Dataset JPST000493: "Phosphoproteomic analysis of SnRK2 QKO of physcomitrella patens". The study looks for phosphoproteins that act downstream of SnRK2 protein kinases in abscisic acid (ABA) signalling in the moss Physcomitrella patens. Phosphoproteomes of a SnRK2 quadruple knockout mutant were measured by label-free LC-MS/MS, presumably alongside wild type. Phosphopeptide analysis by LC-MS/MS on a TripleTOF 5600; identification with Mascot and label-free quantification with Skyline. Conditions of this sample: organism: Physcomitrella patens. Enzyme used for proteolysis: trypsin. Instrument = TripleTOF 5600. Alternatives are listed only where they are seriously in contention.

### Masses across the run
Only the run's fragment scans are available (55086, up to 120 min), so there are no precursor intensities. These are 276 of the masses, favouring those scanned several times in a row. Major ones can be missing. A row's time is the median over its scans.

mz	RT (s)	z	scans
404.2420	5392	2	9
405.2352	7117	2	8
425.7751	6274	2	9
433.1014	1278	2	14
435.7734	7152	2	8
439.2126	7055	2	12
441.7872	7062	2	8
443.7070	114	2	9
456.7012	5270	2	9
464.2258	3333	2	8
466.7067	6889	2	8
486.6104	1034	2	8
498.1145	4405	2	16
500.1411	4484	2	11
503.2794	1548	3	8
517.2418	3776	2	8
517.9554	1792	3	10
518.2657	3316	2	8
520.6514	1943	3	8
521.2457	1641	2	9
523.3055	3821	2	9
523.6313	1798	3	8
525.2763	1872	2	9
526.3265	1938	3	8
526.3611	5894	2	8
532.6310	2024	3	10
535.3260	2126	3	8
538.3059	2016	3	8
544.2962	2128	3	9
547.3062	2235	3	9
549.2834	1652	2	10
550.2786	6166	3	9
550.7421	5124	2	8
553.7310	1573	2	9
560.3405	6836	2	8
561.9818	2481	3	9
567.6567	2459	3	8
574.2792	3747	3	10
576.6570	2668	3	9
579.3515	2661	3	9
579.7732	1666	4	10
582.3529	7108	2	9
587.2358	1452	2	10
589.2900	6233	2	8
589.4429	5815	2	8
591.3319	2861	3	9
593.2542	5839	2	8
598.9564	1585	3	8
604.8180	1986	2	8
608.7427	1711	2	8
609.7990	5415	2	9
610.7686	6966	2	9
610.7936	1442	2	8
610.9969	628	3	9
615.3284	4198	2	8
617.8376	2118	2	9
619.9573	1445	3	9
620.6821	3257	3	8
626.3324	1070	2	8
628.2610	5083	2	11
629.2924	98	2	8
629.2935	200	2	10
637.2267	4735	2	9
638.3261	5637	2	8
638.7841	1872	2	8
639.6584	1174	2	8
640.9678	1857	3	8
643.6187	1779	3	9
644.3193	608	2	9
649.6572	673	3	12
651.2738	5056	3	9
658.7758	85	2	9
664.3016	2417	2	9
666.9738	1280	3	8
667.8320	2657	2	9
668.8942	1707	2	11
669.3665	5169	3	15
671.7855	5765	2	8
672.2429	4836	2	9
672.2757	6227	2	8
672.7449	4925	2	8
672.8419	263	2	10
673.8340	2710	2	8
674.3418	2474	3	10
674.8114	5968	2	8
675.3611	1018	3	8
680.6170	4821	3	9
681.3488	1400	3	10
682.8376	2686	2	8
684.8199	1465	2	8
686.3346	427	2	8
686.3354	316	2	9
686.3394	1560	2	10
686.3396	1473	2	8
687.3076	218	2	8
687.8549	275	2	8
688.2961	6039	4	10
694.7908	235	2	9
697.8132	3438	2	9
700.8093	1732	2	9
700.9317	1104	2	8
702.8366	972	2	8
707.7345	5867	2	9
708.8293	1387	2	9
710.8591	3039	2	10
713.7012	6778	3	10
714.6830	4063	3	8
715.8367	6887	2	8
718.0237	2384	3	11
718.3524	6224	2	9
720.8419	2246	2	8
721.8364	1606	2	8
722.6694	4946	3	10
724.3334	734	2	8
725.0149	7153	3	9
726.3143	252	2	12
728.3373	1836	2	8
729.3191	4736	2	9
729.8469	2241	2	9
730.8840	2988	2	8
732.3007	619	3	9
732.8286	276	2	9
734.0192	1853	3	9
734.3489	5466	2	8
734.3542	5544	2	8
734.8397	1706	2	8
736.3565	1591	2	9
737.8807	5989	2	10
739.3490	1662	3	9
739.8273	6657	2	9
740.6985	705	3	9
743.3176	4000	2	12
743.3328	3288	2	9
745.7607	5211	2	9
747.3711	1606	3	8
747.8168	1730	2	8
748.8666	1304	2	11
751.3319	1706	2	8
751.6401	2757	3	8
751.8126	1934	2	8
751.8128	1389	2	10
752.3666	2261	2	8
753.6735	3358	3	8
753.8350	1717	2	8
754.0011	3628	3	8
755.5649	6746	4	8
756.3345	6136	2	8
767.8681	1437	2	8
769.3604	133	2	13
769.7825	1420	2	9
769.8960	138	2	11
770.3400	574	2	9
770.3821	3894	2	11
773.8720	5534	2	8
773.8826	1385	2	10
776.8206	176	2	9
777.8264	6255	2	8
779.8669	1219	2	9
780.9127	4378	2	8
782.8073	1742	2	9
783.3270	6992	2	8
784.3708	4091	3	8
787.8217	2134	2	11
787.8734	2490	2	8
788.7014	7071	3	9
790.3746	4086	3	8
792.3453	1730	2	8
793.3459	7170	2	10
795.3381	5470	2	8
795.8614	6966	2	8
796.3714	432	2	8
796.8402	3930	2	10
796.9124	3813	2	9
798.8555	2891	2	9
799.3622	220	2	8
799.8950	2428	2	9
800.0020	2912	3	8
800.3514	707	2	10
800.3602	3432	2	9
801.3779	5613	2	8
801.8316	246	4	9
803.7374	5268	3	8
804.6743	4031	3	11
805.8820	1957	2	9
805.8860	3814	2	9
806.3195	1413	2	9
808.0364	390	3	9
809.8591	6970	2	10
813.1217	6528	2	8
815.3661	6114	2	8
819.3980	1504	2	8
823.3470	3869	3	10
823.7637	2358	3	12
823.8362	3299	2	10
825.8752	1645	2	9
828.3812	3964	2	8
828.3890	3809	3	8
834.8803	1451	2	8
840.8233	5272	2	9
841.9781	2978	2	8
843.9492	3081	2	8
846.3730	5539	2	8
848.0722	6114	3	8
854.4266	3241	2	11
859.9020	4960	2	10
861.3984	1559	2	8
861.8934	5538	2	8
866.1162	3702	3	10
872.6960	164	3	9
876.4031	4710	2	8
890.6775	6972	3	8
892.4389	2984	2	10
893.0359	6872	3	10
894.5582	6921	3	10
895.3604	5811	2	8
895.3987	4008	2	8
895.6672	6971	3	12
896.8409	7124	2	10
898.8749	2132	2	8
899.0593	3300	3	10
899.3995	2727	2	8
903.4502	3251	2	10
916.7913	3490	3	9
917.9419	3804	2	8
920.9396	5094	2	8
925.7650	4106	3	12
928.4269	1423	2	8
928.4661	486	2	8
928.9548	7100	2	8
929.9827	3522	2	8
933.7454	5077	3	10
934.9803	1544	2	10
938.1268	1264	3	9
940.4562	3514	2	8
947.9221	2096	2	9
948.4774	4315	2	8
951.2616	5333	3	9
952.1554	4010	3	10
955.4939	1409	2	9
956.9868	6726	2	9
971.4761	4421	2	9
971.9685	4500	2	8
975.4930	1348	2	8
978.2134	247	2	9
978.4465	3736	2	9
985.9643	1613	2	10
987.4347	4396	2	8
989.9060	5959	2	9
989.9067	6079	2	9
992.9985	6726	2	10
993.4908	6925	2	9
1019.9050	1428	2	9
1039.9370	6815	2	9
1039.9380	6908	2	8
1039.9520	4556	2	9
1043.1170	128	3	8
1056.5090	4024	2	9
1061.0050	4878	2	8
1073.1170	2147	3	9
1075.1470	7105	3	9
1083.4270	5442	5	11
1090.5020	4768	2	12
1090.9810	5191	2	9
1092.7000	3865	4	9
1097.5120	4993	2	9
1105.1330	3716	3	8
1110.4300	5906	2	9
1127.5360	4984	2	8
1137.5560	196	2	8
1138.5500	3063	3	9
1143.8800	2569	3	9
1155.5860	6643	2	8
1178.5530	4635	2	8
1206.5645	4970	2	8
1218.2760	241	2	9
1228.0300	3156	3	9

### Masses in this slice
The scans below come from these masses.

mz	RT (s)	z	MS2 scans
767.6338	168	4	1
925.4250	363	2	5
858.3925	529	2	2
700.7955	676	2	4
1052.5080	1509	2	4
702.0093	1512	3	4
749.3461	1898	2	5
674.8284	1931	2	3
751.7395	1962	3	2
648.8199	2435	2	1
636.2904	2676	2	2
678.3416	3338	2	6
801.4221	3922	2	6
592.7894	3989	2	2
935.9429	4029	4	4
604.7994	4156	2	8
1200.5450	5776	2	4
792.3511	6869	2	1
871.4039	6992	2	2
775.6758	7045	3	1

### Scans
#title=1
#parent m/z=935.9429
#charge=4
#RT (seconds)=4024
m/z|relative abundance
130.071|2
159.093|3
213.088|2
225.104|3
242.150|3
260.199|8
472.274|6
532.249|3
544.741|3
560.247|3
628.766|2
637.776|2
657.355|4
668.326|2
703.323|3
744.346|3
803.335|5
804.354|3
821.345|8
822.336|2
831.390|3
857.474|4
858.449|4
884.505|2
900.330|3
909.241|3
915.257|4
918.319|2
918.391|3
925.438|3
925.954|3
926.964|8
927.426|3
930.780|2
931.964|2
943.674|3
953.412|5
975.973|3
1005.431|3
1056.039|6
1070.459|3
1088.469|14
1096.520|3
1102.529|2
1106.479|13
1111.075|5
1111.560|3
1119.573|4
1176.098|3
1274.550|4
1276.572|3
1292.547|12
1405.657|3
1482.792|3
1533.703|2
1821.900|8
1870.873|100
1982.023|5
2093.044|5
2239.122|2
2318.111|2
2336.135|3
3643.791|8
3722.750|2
Sequence: TSFSHSSSPSTWLQQETSIS(ph)PKREDTVNAPDLK
Match probability: 0.55
Alternatives: TSFSHSSSPSTWLQQETS(ph)ISPKREDTVNAPDLK, 0.20; TSFSHSSSPSTWLQQET(ph)SISPKREDTVNAPDLK, 0.15
Fragments explained for the first candidate: 260.199 [y2] | 472.274 [y4] | 657.355 [y6] | 857.474 [y8] | 1482.792 [y13] | 975.973 [y17^2] | 2336.135 [y20] | 560.247 [b5] | 821.345 [b8] | 918.391 [b9] | 1005.431 [b10] | 1106.479 [b11] | 1292.547 [b12] | 1405.657 [b13] | 703.323 [b13^2] | 1533.703 [b14] | 831.390 [b15^2] | 1982.023 [y18-98] | 2318.111 [y20-18] | 1119.573 [y20-98^2] | 1176.098 [y21-98^2] | 803.335 [b8-18] | 1088.469 [b11-18] | 544.741 [b11-18^2] | 1274.550 [b12-18] | 637.776 [b12-18^2] | 532.249 [a5] | 1870.873 [prec^2] | 159.093 [imm(W)]

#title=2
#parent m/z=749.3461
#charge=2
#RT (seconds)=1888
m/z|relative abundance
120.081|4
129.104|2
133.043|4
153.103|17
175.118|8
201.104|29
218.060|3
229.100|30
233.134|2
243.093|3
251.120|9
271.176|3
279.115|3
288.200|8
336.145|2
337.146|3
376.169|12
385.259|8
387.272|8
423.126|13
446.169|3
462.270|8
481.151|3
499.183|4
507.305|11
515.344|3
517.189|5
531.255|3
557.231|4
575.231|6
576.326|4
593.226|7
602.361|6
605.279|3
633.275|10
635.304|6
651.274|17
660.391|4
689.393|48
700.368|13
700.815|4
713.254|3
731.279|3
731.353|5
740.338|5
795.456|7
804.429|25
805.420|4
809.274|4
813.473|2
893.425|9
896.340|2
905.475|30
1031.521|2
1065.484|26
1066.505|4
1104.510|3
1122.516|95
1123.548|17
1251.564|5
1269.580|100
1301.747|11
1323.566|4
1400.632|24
Sequence: PMFGC(cam)TDSSQVLR
Match probability: 0.99
Peaks accounted for: 175.118 [y1] | 288.200 [y2] | 387.272 [y3] | 602.361 [y5] | 689.393 [y6] | 804.429 [y7] | 905.475 [y8] | 1065.484 [y9] | 1122.516 [y10] | 1269.580 [y11] | 635.304 [y11^2] | 1400.632 [y12] | 700.815 [y12^2] | 229.100 [b2] | 376.169 [b3] | 593.226 [b5] | 896.340 [b8] | 1323.566 [b12] | 271.176 [y2-17] | 1104.510 [y10-18] | 1251.564 [y11-18] | 201.104 [a2] | 740.338 [prec-18^2] | 218.060 [int. GC(cam)] | 251.120 [int. MF-28] | 279.115 [int. MF] | 120.081 [imm(F)] | 133.043 [imm(C(cam))]

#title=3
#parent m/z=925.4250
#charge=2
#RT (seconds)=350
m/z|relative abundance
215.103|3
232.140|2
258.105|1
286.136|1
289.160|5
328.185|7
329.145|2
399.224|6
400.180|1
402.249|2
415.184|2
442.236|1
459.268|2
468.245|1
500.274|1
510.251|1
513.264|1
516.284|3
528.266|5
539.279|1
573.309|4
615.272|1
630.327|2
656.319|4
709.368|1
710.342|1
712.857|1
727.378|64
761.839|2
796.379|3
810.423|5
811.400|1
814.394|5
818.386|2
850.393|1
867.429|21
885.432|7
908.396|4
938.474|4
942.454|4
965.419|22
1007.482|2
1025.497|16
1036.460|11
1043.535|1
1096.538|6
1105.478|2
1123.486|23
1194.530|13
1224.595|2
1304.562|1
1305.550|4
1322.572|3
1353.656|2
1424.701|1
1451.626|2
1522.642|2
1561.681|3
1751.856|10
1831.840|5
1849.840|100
Sequence: DVIAEQASAGT(ph)PGGGGLGGR
Match probability: 0.99
Peaks accounted for: 232.140 [y2] | 289.160 [y3] | 402.249 [y4] | 459.268 [y5] | 516.284 [y6] | 573.309 [y7] | 630.327 [y8] | 727.378 [y9] | 908.396 [y10] | 965.419 [y11] | 1036.460 [y12] | 1194.530 [y14] | 1322.572 [y15] | 1451.626 [y16] | 1522.642 [y17] | 761.839 [y17^2] | 818.386 [y18^2] | 215.103 [b2] | 328.185 [b3] | 399.224 [b4] | 528.266 [b5] | 656.319 [b6] | 814.394 [b8] | 885.432 [b9] | 942.454 [b10] | 1123.486 [b11] | 1561.681 [b17] | 442.236 [y5-17] | 810.423 [y10-98] | 938.474 [y12-98] | 513.264 [y13-98^2] | 1096.538 [y14-98] | 1224.595 [y15-98] | 1304.562 [y15-18] | 1305.550 [y15-17] | 1353.656 [y16-98] | 1424.701 [y17-98] | 712.857 [y17-98^2] | 510.251 [b5-18] | 710.342 [b7-17] | 796.379 [b8-18] | 867.429 [b9-18] | 1025.497 [b11-98] | 1105.478 [b11-18] | 500.274 [a5] | 1849.840 [prec] | 329.145 [int. AEQ] | 400.180 [int. AEQA]

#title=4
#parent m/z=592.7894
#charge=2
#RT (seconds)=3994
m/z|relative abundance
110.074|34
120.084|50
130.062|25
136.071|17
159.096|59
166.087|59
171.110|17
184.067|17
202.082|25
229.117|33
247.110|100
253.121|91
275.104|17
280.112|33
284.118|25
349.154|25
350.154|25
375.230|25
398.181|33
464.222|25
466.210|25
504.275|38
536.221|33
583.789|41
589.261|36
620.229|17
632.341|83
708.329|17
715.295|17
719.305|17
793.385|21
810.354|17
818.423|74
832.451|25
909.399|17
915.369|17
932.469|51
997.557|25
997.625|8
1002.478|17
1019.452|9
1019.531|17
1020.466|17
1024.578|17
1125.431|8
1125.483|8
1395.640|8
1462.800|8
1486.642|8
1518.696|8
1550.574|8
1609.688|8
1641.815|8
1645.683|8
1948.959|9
Sequence: KFVEGAWNSF
Match probability: 0.99
Peaks accounted for: 166.087 [y1] | 253.121 [y2] | 810.354 [y7] | 909.399 [y8] | 504.275 [b4] | 632.341 [b6] | 818.423 [b7] | 932.469 [b8] | 349.154 [y3-18] | 536.221 [y4-17] | 1002.478 [b9-17] | 583.789 [prec-18^2]

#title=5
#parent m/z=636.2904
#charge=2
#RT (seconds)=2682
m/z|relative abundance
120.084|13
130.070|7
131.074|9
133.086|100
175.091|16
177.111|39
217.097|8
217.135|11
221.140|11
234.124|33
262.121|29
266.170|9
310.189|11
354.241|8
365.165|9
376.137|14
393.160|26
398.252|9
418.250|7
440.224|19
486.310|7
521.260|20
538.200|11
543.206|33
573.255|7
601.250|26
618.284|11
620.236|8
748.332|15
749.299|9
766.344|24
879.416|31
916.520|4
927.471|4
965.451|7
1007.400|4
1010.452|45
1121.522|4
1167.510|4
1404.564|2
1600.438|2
Sequence: NFMIQGGDFDK
Match probability: 0.99
Peaks accounted for: 766.344 [y7] | 879.416 [y8] | 440.224 [y8^2] | 262.121 [b2] | 393.160 [b3] | 748.332 [b7] | 1010.452 [b9] | 749.299 [y7-17] | 376.137 [b3-17] | 234.124 [a2] | 365.165 [a3] | 120.084 [imm(F)]

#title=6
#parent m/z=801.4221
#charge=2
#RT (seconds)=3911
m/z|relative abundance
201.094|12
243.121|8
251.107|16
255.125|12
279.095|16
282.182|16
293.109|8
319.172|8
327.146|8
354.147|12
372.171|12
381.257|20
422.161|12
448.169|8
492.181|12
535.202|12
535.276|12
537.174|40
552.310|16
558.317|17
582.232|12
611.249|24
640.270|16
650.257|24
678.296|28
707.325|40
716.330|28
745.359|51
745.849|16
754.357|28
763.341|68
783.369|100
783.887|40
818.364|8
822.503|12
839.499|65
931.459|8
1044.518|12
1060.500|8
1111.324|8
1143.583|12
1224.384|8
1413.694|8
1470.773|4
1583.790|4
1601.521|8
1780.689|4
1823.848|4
Sequence: DYEELLPALVGNVGL
Match probability: 0.99
Peaks accounted for: 558.317 [y6] | 839.499 [y9] | 279.095 [b2] | 537.174 [b4] | 650.257 [b5] | 763.341 [b6] | 931.459 [b8] | 1044.518 [b9] | 1143.583 [b10] | 1413.694 [b13] | 1470.773 [b14] | 251.107 [a2] | 372.171 [int. EEL] | 552.310 [int. PALVGN]

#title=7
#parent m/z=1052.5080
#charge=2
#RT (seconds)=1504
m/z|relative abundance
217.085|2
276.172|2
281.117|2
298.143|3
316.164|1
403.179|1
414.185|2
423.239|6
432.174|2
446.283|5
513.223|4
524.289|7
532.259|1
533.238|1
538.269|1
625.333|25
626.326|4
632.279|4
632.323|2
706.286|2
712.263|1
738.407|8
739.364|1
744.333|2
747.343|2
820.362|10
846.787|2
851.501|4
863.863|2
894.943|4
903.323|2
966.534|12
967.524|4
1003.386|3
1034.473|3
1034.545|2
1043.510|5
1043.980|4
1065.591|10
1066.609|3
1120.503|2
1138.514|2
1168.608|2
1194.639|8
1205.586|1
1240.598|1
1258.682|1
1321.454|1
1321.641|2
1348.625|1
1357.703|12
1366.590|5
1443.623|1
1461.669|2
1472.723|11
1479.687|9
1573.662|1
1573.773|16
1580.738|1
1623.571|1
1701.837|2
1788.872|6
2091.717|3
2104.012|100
Sequence: DTVSQTDYEVDLITTFTR
Match probability: 0.99
Peaks accounted for: 423.239 [y3] | 524.289 [y4] | 625.333 [y5] | 738.407 [y6] | 851.501 [y7] | 966.534 [y8] | 1065.591 [y9] | 1194.639 [y10] | 1357.703 [y11] | 1472.723 [y12] | 1573.773 [y13] | 1701.837 [y14] | 1788.872 [y15] | 894.943 [y15^2] | 217.085 [b2] | 403.179 [b4] | 632.279 [b6] | 1366.590 [b12] | 1479.687 [b13] | 1580.738 [b14] | 298.143 [b3-18] | 513.223 [b5-18] | 1461.669 [b13-18] | 1043.510 [prec-18^2] | 1043.980 [prec-17^2] | 2104.012 [prec] | 432.174 [int. SQTD]

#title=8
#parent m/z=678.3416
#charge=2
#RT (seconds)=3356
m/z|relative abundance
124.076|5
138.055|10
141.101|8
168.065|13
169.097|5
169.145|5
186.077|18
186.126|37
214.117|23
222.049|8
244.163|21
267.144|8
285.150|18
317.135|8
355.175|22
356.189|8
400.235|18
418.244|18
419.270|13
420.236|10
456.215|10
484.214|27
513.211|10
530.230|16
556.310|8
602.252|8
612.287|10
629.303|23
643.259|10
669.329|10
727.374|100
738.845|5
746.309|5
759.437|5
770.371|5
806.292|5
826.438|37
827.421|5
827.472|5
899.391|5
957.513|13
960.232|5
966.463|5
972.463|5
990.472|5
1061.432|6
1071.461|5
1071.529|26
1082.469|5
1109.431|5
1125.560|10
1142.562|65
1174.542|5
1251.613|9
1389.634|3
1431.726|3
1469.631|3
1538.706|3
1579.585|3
Sequence: NVANMVPAWEPK
Match probability: 0.90
Peaks accounted for: 244.163 [y2] | 727.374 [y6] | 826.438 [y7] | 1071.529 [y9] | 1142.562 [y10] | 214.117 [b2] | 285.150 [b3] | 530.230 [b5] | 629.303 [b6] | 267.144 [b3-18] | 513.211 [b5-17] | 612.287 [b6-17] | 186.126 [a2] | 669.329 [prec-18^2] | 141.101 [int. PA-28] | 169.097 [int. PA] | 355.175 [int. PAW] | 484.214 [int. PAWE]

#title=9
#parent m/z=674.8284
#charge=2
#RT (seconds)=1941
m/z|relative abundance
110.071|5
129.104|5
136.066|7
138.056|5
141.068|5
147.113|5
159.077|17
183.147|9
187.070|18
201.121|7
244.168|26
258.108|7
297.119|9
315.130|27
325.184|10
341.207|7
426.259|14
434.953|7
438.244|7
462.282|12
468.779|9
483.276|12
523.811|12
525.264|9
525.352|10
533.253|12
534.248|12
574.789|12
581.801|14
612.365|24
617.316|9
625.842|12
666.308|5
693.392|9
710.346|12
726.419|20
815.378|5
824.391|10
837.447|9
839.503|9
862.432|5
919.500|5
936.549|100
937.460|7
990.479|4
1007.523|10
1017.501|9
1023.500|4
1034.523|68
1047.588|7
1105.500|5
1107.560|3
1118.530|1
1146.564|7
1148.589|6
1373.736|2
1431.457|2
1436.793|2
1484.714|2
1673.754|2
Sequence: GEQPLNSVS(ph)LPK
Match probability: 0.55
Alternatives: GEQPLNS(ph)VSLPK, 0.40
Fragments explained for the first candidate: 147.113 [y1] | 244.168 [y2] | 710.346 [y6] | 824.391 [y7] | 937.460 [y8] | 1034.523 [y9] | 581.801 [y10^2] | 187.070 [b2] | 315.130 [b3] | 525.264 [b5] | 1105.500 [b10] | 612.365 [y6-98] | 726.419 [y7-98] | 839.503 [y8-98] | 936.549 [y9-98] | 1017.501 [y9-17] | 468.779 [y9-98^2] | 297.119 [b3-18] | 1007.523 [b10-98] | 159.077 [a2] | 625.842 [prec-98^2] | 666.308 [prec-17^2] | 258.108 [int. EQ]

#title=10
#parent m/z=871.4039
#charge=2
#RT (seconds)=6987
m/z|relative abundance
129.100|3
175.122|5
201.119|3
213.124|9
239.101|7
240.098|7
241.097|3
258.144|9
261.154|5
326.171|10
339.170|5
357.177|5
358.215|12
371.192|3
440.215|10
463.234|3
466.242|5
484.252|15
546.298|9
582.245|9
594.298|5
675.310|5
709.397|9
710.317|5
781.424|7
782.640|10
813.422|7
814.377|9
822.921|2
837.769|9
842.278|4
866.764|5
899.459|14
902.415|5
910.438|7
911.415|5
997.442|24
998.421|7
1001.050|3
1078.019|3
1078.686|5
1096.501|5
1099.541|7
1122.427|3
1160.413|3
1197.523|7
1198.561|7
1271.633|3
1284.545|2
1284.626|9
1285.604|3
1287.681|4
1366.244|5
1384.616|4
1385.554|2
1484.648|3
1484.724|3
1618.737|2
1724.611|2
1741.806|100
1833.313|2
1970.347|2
Sequence: EQVTSTVSSLQGS(ph)PGGK
Match probability: 0.90
Peaks accounted for: 261.154 [y3] | 358.215 [y4] | 997.442 [y10] | 1096.501 [y11] | 1484.724 [y15] | 357.177 [b3] | 1384.616 [b13] | 484.252 [y6-98] | 899.459 [y10-98] | 1287.681 [y14-98] | 240.098 [b2-18] | 339.170 [b3-18] | 440.215 [b4-18] | 902.415 [b9-17] | 1741.806 [prec]

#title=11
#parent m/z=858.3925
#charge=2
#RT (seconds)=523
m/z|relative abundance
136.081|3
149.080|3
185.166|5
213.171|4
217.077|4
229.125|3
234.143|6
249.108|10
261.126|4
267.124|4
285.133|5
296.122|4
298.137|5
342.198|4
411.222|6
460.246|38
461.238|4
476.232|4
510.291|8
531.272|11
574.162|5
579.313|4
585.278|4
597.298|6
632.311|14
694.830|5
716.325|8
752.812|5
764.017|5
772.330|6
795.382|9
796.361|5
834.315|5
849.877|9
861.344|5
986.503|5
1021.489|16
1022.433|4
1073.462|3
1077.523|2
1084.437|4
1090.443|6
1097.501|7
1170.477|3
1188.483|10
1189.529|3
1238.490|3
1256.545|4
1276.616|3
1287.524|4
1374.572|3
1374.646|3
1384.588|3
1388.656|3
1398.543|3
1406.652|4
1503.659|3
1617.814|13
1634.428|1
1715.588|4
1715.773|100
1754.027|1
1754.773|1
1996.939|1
Sequence: VLESVS(ph)PEYTAPESK
Match probability: 0.99
Peaks accounted for: 234.143 [y2] | 460.246 [y4] | 531.272 [y5] | 632.311 [y6] | 795.382 [y7] | 1021.489 [y9] | 1188.483 [y10] | 1287.524 [y11] | 1374.572 [y12] | 342.198 [b3] | 1084.437 [b9] | 1256.545 [b11] | 1170.477 [y10-18] | 1276.616 [y12-98] | 411.222 [b4-18] | 510.291 [b5-18] | 185.166 [a2] | 849.877 [prec-17^2] | 1715.773 [prec] | 298.137 [int. APE]

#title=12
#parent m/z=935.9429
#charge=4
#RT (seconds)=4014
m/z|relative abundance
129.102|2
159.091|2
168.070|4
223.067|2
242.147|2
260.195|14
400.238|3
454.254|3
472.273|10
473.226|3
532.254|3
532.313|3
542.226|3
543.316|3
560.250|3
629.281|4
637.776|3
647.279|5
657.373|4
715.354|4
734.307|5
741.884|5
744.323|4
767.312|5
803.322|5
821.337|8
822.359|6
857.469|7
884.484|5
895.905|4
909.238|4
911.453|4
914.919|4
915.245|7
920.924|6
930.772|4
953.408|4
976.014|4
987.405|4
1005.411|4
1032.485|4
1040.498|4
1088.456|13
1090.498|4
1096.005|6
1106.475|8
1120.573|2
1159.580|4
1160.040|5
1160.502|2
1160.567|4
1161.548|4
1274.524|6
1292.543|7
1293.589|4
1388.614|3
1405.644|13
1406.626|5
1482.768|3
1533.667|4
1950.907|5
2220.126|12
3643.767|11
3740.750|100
Sequence: TSFSHSSSPSTWLQQETSIS(ph)PKREDTVNAPDLK
Match probability: 0.60
Alternatives: TSFSHSSSPSTWLQQETS(ph)ISPKREDTVNAPDLK, 0.25; TSFSHSSSPSTWLQQET(ph)SISPKREDTVNAPDLK, 0.15
Fragments explained for the first candidate: 260.195 [y2] | 472.273 [y4] | 543.316 [y5] | 857.469 [y8] | 1482.768 [y13] | 1040.498 [y18^2] | 560.250 [b5] | 647.279 [b6] | 734.307 [b7] | 821.337 [b8] | 1005.411 [b10] | 1106.475 [b11] | 1292.543 [b12] | 1405.644 [b13] | 1533.667 [b14] | 895.905 [b16^2] | 1090.498 [b29^3] | 129.102 [y1-18] | 1096.005 [y19-17^2] | 1160.040 [y20-17^2] | 542.226 [b5-18] | 803.322 [b8-18] | 987.405 [b10-18] | 1088.456 [b11-18] | 1274.524 [b12-18] | 637.776 [b12-18^2] | 911.453 [prec-98^4] | 3740.750 [prec] | 159.091 [imm(W)]

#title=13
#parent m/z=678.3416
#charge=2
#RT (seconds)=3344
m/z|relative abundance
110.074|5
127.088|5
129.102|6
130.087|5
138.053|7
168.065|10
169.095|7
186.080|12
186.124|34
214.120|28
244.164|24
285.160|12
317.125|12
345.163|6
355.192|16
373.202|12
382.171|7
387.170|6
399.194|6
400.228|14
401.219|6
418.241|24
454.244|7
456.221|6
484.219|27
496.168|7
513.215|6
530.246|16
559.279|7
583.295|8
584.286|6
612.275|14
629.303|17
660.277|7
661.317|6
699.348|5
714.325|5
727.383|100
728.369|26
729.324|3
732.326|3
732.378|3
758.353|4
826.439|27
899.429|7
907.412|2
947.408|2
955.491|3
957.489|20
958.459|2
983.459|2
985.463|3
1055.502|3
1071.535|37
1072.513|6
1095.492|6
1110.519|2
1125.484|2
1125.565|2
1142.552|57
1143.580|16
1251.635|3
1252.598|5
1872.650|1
Same precursor as scan 8 and at about the same time. Recurring here: that scan's b2, b6, y2, y6, y7, y9 and y10.
Sequence: NVANMVPAWEPK
Match probability: 0.99
Peaks accounted for: 244.164 [y2] | 373.202 [y3] | 559.279 [y4] | 727.383 [y6] | 826.439 [y7] | 957.489 [y8] | 1071.535 [y9] | 1142.552 [y10] | 214.120 [b2] | 285.160 [b3] | 399.194 [b4] | 530.246 [b5] | 629.303 [b6] | 983.459 [b9] | 129.102 [y1-18] | 130.087 [y1-17] | 355.192 [y3-18] | 382.171 [b4-17] | 513.215 [b5-17] | 612.275 [b6-17] | 1095.492 [b10-17] | 186.124 [a2] | 169.095 [int. PA] | 317.125 [int. ANM] | 454.244 [int. VPAW] | 484.219 [int. PAWE]

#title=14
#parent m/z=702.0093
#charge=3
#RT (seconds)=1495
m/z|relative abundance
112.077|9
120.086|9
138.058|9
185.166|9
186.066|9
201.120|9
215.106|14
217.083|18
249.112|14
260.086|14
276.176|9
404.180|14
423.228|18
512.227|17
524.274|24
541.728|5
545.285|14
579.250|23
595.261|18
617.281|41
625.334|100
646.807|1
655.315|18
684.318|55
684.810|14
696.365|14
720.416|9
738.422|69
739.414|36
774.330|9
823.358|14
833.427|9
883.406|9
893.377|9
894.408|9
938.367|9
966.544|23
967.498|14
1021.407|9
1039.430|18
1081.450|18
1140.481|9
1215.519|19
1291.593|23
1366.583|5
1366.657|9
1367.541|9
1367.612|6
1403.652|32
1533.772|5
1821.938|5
Same neutral mass as scan 7, at another charge and at about the same time. Recurring here: that scan's b2, b12, y5, y6 and y8.
Sequence: DTVSQTDYEVDLITTFTR
Match probability: 0.90
Peaks accounted for: 423.228 [y3] | 524.274 [y4] | 625.334 [y5] | 738.422 [y6] | 966.544 [y8] | 217.083 [b2] | 1039.430 [b9] | 1366.583 [b12] | 720.416 [y6-18] | 1021.407 [b9-18]

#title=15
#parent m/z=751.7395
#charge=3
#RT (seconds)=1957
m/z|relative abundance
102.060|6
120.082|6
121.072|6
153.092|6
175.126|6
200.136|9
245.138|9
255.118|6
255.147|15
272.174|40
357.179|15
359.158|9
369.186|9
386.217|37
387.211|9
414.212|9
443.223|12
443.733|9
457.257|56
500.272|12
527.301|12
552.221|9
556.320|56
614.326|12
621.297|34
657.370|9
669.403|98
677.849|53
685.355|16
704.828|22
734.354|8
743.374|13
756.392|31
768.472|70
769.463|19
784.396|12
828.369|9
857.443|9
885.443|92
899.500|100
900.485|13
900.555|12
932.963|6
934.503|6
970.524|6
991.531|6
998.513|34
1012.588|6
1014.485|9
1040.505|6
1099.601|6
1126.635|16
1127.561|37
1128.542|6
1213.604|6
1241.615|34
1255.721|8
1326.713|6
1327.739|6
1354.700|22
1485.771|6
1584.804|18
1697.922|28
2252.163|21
Sequence: RAGELSAAELENLMVIVANPR
Match probability: 0.99
Peaks accounted for: 272.174 [y2] | 386.217 [y3] | 457.257 [y4] | 556.320 [y5] | 669.403 [y6] | 768.472 [y7] | 899.500 [y8] | 1012.588 [y9] | 1126.635 [y10] | 414.212 [b4] | 527.301 [b5] | 614.326 [b6] | 685.355 [b7] | 756.392 [b8] | 885.443 [b9] | 443.223 [b9^2] | 998.513 [b10] | 1127.561 [b11] | 1241.615 [b12] | 621.297 [b12^2] | 1354.700 [b13] | 677.849 [b13^2] | 743.374 [b14^2] | 1584.804 [b15] | 1697.922 [b16] | 934.503 [b18^2] | 991.531 [b19^2] | 255.147 [y2-17] | 369.186 [y3-17] | 734.354 [b14-18^2] | 784.396 [b15-17^2] | 657.370 [a7] | 857.443 [a9] | 357.179 [int. LEN] | 359.158 [int. SAAE]

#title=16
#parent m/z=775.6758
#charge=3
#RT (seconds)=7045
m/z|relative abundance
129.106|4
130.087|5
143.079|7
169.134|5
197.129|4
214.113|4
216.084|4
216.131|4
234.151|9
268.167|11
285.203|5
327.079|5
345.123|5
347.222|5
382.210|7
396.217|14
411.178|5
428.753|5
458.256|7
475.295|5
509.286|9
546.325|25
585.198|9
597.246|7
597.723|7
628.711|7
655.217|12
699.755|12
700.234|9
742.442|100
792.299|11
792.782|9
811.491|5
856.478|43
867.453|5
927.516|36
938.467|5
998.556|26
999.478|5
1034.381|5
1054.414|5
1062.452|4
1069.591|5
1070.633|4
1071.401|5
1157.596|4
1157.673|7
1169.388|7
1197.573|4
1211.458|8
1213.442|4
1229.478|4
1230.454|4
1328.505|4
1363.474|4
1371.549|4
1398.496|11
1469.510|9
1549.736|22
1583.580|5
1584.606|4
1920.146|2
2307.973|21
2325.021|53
Sequence: DDNNS(ph)SRDGQSAAANPVAQISK
Match probability: 0.50
Alternatives: DDNNSS(ph)RDGQSAAANPVAQISK, 0.35
Fragments explained for the first candidate: 347.222 [y3] | 475.295 [y4] | 546.325 [y5] | 742.442 [y7] | 856.478 [y8] | 428.753 [y8^2] | 927.516 [y9] | 998.556 [y10] | 1069.591 [y11] | 1169.388 [b10] | 585.198 [b10^2] | 628.711 [b11^2] | 1398.496 [b13] | 699.755 [b13^2] | 1469.510 [b14] | 1583.580 [b15] | 792.299 [b15^2] | 130.087 [y1-17] | 216.131 [y2-18] | 458.256 [y4-17] | 1071.401 [b10-98] | 1229.478 [b12-98] | 655.217 [b12-18^2] | 1371.549 [b14-98] | 2325.021 [prec] | 169.134 [int. PV-28] | 197.129 [int. PV] | 268.167 [int. PVA] | 382.210 [int. ANPV]

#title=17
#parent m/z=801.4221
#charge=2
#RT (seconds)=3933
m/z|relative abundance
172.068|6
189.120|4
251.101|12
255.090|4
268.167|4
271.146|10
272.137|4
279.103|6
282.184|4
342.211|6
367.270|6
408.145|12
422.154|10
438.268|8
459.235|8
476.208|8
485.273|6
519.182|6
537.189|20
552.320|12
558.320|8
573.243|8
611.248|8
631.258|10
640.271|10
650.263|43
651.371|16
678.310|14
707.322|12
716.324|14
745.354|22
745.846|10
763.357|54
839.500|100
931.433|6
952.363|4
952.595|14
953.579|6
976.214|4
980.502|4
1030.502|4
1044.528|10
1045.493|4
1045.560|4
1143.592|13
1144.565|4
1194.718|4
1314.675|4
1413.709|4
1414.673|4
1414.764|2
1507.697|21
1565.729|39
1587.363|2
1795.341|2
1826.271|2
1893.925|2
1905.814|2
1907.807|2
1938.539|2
Same precursor as scan 6 and at about the same time. Recurring here: that scan's b2, b5, b6, b9, b10, b13, y6 and y9.
Sequence: DYEELLPALVGNVGL
Match probability: 0.99
Peaks accounted for: 189.120 [y2] | 558.320 [y6] | 839.500 [y9] | 952.595 [y10] | 1194.718 [y12] | 279.103 [b2] | 408.145 [b3] | 537.189 [b4] | 650.263 [b5] | 763.357 [b6] | 931.433 [b8] | 1044.528 [b9] | 1143.592 [b10] | 1314.675 [b12] | 1413.709 [b13] | 519.182 [b4-18] | 745.354 [b6-18] | 251.101 [a2] | 282.184 [int. LPA] | 422.154 [int. YEE] | 552.320 [int. PALVGN]

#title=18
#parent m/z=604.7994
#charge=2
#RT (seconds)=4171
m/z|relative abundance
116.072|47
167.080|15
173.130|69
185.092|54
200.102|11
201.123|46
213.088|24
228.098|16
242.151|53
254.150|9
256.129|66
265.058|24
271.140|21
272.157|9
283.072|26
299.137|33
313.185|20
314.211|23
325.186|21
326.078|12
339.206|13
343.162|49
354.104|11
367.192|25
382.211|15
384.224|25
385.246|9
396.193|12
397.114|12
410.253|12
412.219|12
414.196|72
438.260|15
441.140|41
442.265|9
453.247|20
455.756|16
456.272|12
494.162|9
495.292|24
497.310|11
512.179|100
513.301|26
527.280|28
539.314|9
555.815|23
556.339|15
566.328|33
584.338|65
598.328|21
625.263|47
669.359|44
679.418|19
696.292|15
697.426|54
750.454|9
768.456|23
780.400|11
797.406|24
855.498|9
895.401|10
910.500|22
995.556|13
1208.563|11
Sequence: SIIQAAIASAS(ph)P
Match probability: 0.99
Peaks accounted for: 116.072 [y1] | 283.072 [y2] | 354.104 [y3] | 441.140 [y4] | 512.179 [y5] | 625.263 [y6] | 696.292 [y7] | 895.401 [y9] | 201.123 [b2] | 314.211 [b3] | 442.265 [b4] | 513.301 [b5] | 584.338 [b6] | 697.426 [b7] | 768.456 [b8] | 855.498 [b9] | 185.092 [y2-98] | 265.058 [y2-18] | 256.129 [y3-98] | 343.162 [y4-98] | 414.196 [y5-98] | 494.162 [y5-18] | 527.280 [y6-98] | 598.328 [y7-98] | 669.359 [y8-98] | 797.406 [y9-98] | 910.500 [y10-98] | 495.292 [b5-18] | 566.328 [b6-18] | 679.418 [b7-18] | 750.454 [b8-18] | 995.556 [b11-98] | 173.130 [a2] | 555.815 [prec-98^2] | 200.102 [int. QA] | 242.151 [int. IQ] | 271.140 [int. QAA] | 313.185 [int. IQA] | 326.078 [int. SAS(ph)] | 384.224 [int. IQAA] | 397.114 [int. ASAS(ph)]

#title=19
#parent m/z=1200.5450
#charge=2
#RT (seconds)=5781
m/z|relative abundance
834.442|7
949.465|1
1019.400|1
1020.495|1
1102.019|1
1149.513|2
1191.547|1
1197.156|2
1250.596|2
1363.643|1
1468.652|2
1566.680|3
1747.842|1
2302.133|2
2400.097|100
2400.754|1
Sequence: TPGTES(ph)PTSVITEADPNFSIEK
Match probability: 0.30
Alternatives: T(ph)PGTESPTSVITEADPNFSIEK, 0.15; TPGTESPTS(ph)VITEADPNFSIEK, 0.10
Fragments explained for the first candidate: 834.442 [y7] | 949.465 [y8] | 1020.495 [y9] | 1250.596 [y11] | 1747.842 [y16] | 1566.680 [b15] | 1019.400 [b10-18] | 1468.652 [b15-98] | 1191.547 [prec-18^2] | 2400.097 [prec]

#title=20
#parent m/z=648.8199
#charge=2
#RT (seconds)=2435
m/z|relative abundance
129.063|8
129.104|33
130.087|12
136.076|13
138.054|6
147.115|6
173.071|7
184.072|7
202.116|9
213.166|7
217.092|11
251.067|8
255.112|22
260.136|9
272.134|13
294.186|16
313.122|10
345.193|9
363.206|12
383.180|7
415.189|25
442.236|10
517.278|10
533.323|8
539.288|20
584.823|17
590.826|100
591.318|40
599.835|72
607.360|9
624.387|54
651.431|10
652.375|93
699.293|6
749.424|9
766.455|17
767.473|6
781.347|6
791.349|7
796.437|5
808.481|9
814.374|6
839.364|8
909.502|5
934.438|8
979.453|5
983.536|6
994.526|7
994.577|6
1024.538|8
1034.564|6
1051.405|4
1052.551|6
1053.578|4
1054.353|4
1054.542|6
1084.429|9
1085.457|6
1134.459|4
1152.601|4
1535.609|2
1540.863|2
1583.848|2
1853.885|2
Sequence: DRLGPLPSS(ph)FK
Match probability: 0.55
Alternatives: DRLGPLPS(ph)SFK, 0.45
Fragments explained for the first candidate: 147.115 [y1] | 294.186 [y2] | 591.318 [y10^2] | 272.134 [b2] | 442.236 [b4] | 539.288 [b5] | 652.375 [b6] | 749.424 [b7] | 130.087 [y1-17] | 363.206 [y3-98] | 255.112 [b2-17] | 1052.551 [b10-98] | 599.835 [prec-98^2]

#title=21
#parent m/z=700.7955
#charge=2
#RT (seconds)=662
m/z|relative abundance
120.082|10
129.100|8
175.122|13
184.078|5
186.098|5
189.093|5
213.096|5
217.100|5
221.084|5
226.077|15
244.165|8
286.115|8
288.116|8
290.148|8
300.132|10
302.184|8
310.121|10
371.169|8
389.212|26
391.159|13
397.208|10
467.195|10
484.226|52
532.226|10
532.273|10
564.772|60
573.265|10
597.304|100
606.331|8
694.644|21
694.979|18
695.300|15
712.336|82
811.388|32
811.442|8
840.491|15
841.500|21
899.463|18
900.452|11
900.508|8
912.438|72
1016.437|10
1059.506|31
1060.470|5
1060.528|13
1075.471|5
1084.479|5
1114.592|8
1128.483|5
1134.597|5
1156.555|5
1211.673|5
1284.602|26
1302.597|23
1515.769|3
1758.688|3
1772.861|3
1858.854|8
Sequence: SSS(ph)FTVDIGHDR
Match probability: 0.65
Alternatives: S(ph)SSFTVDIGHDR, 0.25; SS(ph)SFTVDIGHDR, 0.05
Fragments explained for the first candidate: 175.122 [y1] | 290.148 [y2] | 484.226 [y4] | 597.304 [y5] | 712.336 [y6] | 912.438 [y8] | 1059.506 [y9] | 467.195 [y4-17] | 695.300 [y6-17] | 397.208 [y7-18^2] | 564.772 [y10-98^2] | 391.159 [b4-98] | 1128.483 [b11-98] | 120.082 [imm(F)]

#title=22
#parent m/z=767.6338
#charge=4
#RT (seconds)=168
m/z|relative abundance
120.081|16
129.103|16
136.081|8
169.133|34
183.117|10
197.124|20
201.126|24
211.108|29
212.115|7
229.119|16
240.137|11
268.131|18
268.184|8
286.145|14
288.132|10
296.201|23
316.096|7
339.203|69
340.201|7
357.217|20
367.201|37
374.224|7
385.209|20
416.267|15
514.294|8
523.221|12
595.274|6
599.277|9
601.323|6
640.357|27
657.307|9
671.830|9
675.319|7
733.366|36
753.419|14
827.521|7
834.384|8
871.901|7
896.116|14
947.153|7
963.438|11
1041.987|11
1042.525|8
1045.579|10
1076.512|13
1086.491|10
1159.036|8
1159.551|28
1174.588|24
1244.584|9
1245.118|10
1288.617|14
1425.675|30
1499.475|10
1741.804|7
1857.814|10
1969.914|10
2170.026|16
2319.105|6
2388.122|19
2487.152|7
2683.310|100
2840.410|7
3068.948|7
Sequence: EVGVPVVAFSLLDNSDHNEYEISHQLR
Match probability: 0.99
Peaks accounted for: 416.267 [y3] | 640.357 [y5] | 1174.588 [y9] | 1288.617 [y10] | 1425.675 [y11] | 1741.804 [y14] | 1969.914 [y16] | 657.307 [y16^3] | 1041.987 [y17^2] | 2170.026 [y18] | 1159.036 [y19^2] | 2388.122 [y20] | 2487.152 [y21] | 2683.310 [y23] | 947.153 [y25^3] | 229.119 [b2] | 286.145 [b3] | 385.209 [b4] | 1076.512 [y18-18^2] | 211.108 [b2-18] | 268.131 [b3-18] | 367.201 [b4-18] | 201.126 [a2] | 357.217 [a4] | 120.081 [imm(F)]

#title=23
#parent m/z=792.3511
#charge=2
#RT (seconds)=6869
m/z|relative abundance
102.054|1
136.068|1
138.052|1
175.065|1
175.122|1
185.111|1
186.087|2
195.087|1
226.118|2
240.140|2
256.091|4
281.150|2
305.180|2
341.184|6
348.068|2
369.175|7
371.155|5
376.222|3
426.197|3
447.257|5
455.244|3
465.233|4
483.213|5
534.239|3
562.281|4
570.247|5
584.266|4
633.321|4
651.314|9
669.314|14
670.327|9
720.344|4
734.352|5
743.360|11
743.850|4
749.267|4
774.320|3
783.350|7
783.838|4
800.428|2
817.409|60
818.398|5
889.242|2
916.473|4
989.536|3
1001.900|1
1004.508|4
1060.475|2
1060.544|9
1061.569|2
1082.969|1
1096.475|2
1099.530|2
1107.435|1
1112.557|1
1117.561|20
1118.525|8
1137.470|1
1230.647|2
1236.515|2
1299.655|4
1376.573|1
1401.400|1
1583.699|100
Sequence: GES(ph)LGGSVPSADAAASK
Match probability: 0.99
Peaks accounted for: 305.180 [y3] | 376.222 [y4] | 447.257 [y5] | 562.281 [y6] | 633.321 [y7] | 720.344 [y8] | 817.409 [y9] | 916.473 [y10] | 1060.544 [y12] | 1117.561 [y13] | 1230.647 [y14] | 1099.530 [y13-18] | 1299.655 [y15-98] | 256.091 [b3-98] | 369.175 [b4-98] | 426.197 [b5-98] | 483.213 [b6-98] | 570.247 [b7-98] | 669.314 [b8-98] | 743.360 [prec-98^2] | 783.350 [prec-18^2] | 783.838 [prec-17^2] | 1583.699 [prec] | 341.184 [int. GSVP] | 371.155 [int. PSAD] | 102.054 [imm(E)]

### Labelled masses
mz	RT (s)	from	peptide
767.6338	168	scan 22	EVGVPVVAFSLLDNSDHNEYEISHQLR
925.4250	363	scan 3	DVIAEQASAGT(ph)PGGGGLGGR
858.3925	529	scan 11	VLESVS(ph)PEYTAPESK
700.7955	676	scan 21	SSS(ph)FTVDIGHDR (site uncertain)
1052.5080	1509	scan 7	DTVSQTDYEVDLITTFTR
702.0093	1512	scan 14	DTVSQTDYEVDLITTFTR
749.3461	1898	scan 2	PMFGC(cam)TDSSQVLR
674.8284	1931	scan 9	GEQPLNSVS(ph)LPK (site uncertain)
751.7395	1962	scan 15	RAGELSAAELENLMVIVANPR
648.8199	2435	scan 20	DRLGPLPSS(ph)FK (site uncertain)
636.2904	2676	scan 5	NFMIQGGDFDK
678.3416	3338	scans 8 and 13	NVANMVPAWEPK
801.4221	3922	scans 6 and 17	DYEELLPALVGNVGL
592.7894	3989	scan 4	KFVEGAWNSF
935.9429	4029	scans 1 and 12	TSFSHSSSPSTWLQQETSIS(ph)PKREDTVNAPDLK (site uncertain)
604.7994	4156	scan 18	SIIQAAIASAS(ph)P
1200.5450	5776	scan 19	TPGTES(ph)PTSVITEADPNFSIEK (only a guess)
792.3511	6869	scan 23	GES(ph)LGGSVPSADAAASK
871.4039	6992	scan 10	EQVTSTVSSLQGS(ph)PGGK
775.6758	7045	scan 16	DDNNS(ph)SRDGQSAAANPVAQISK (site uncertain)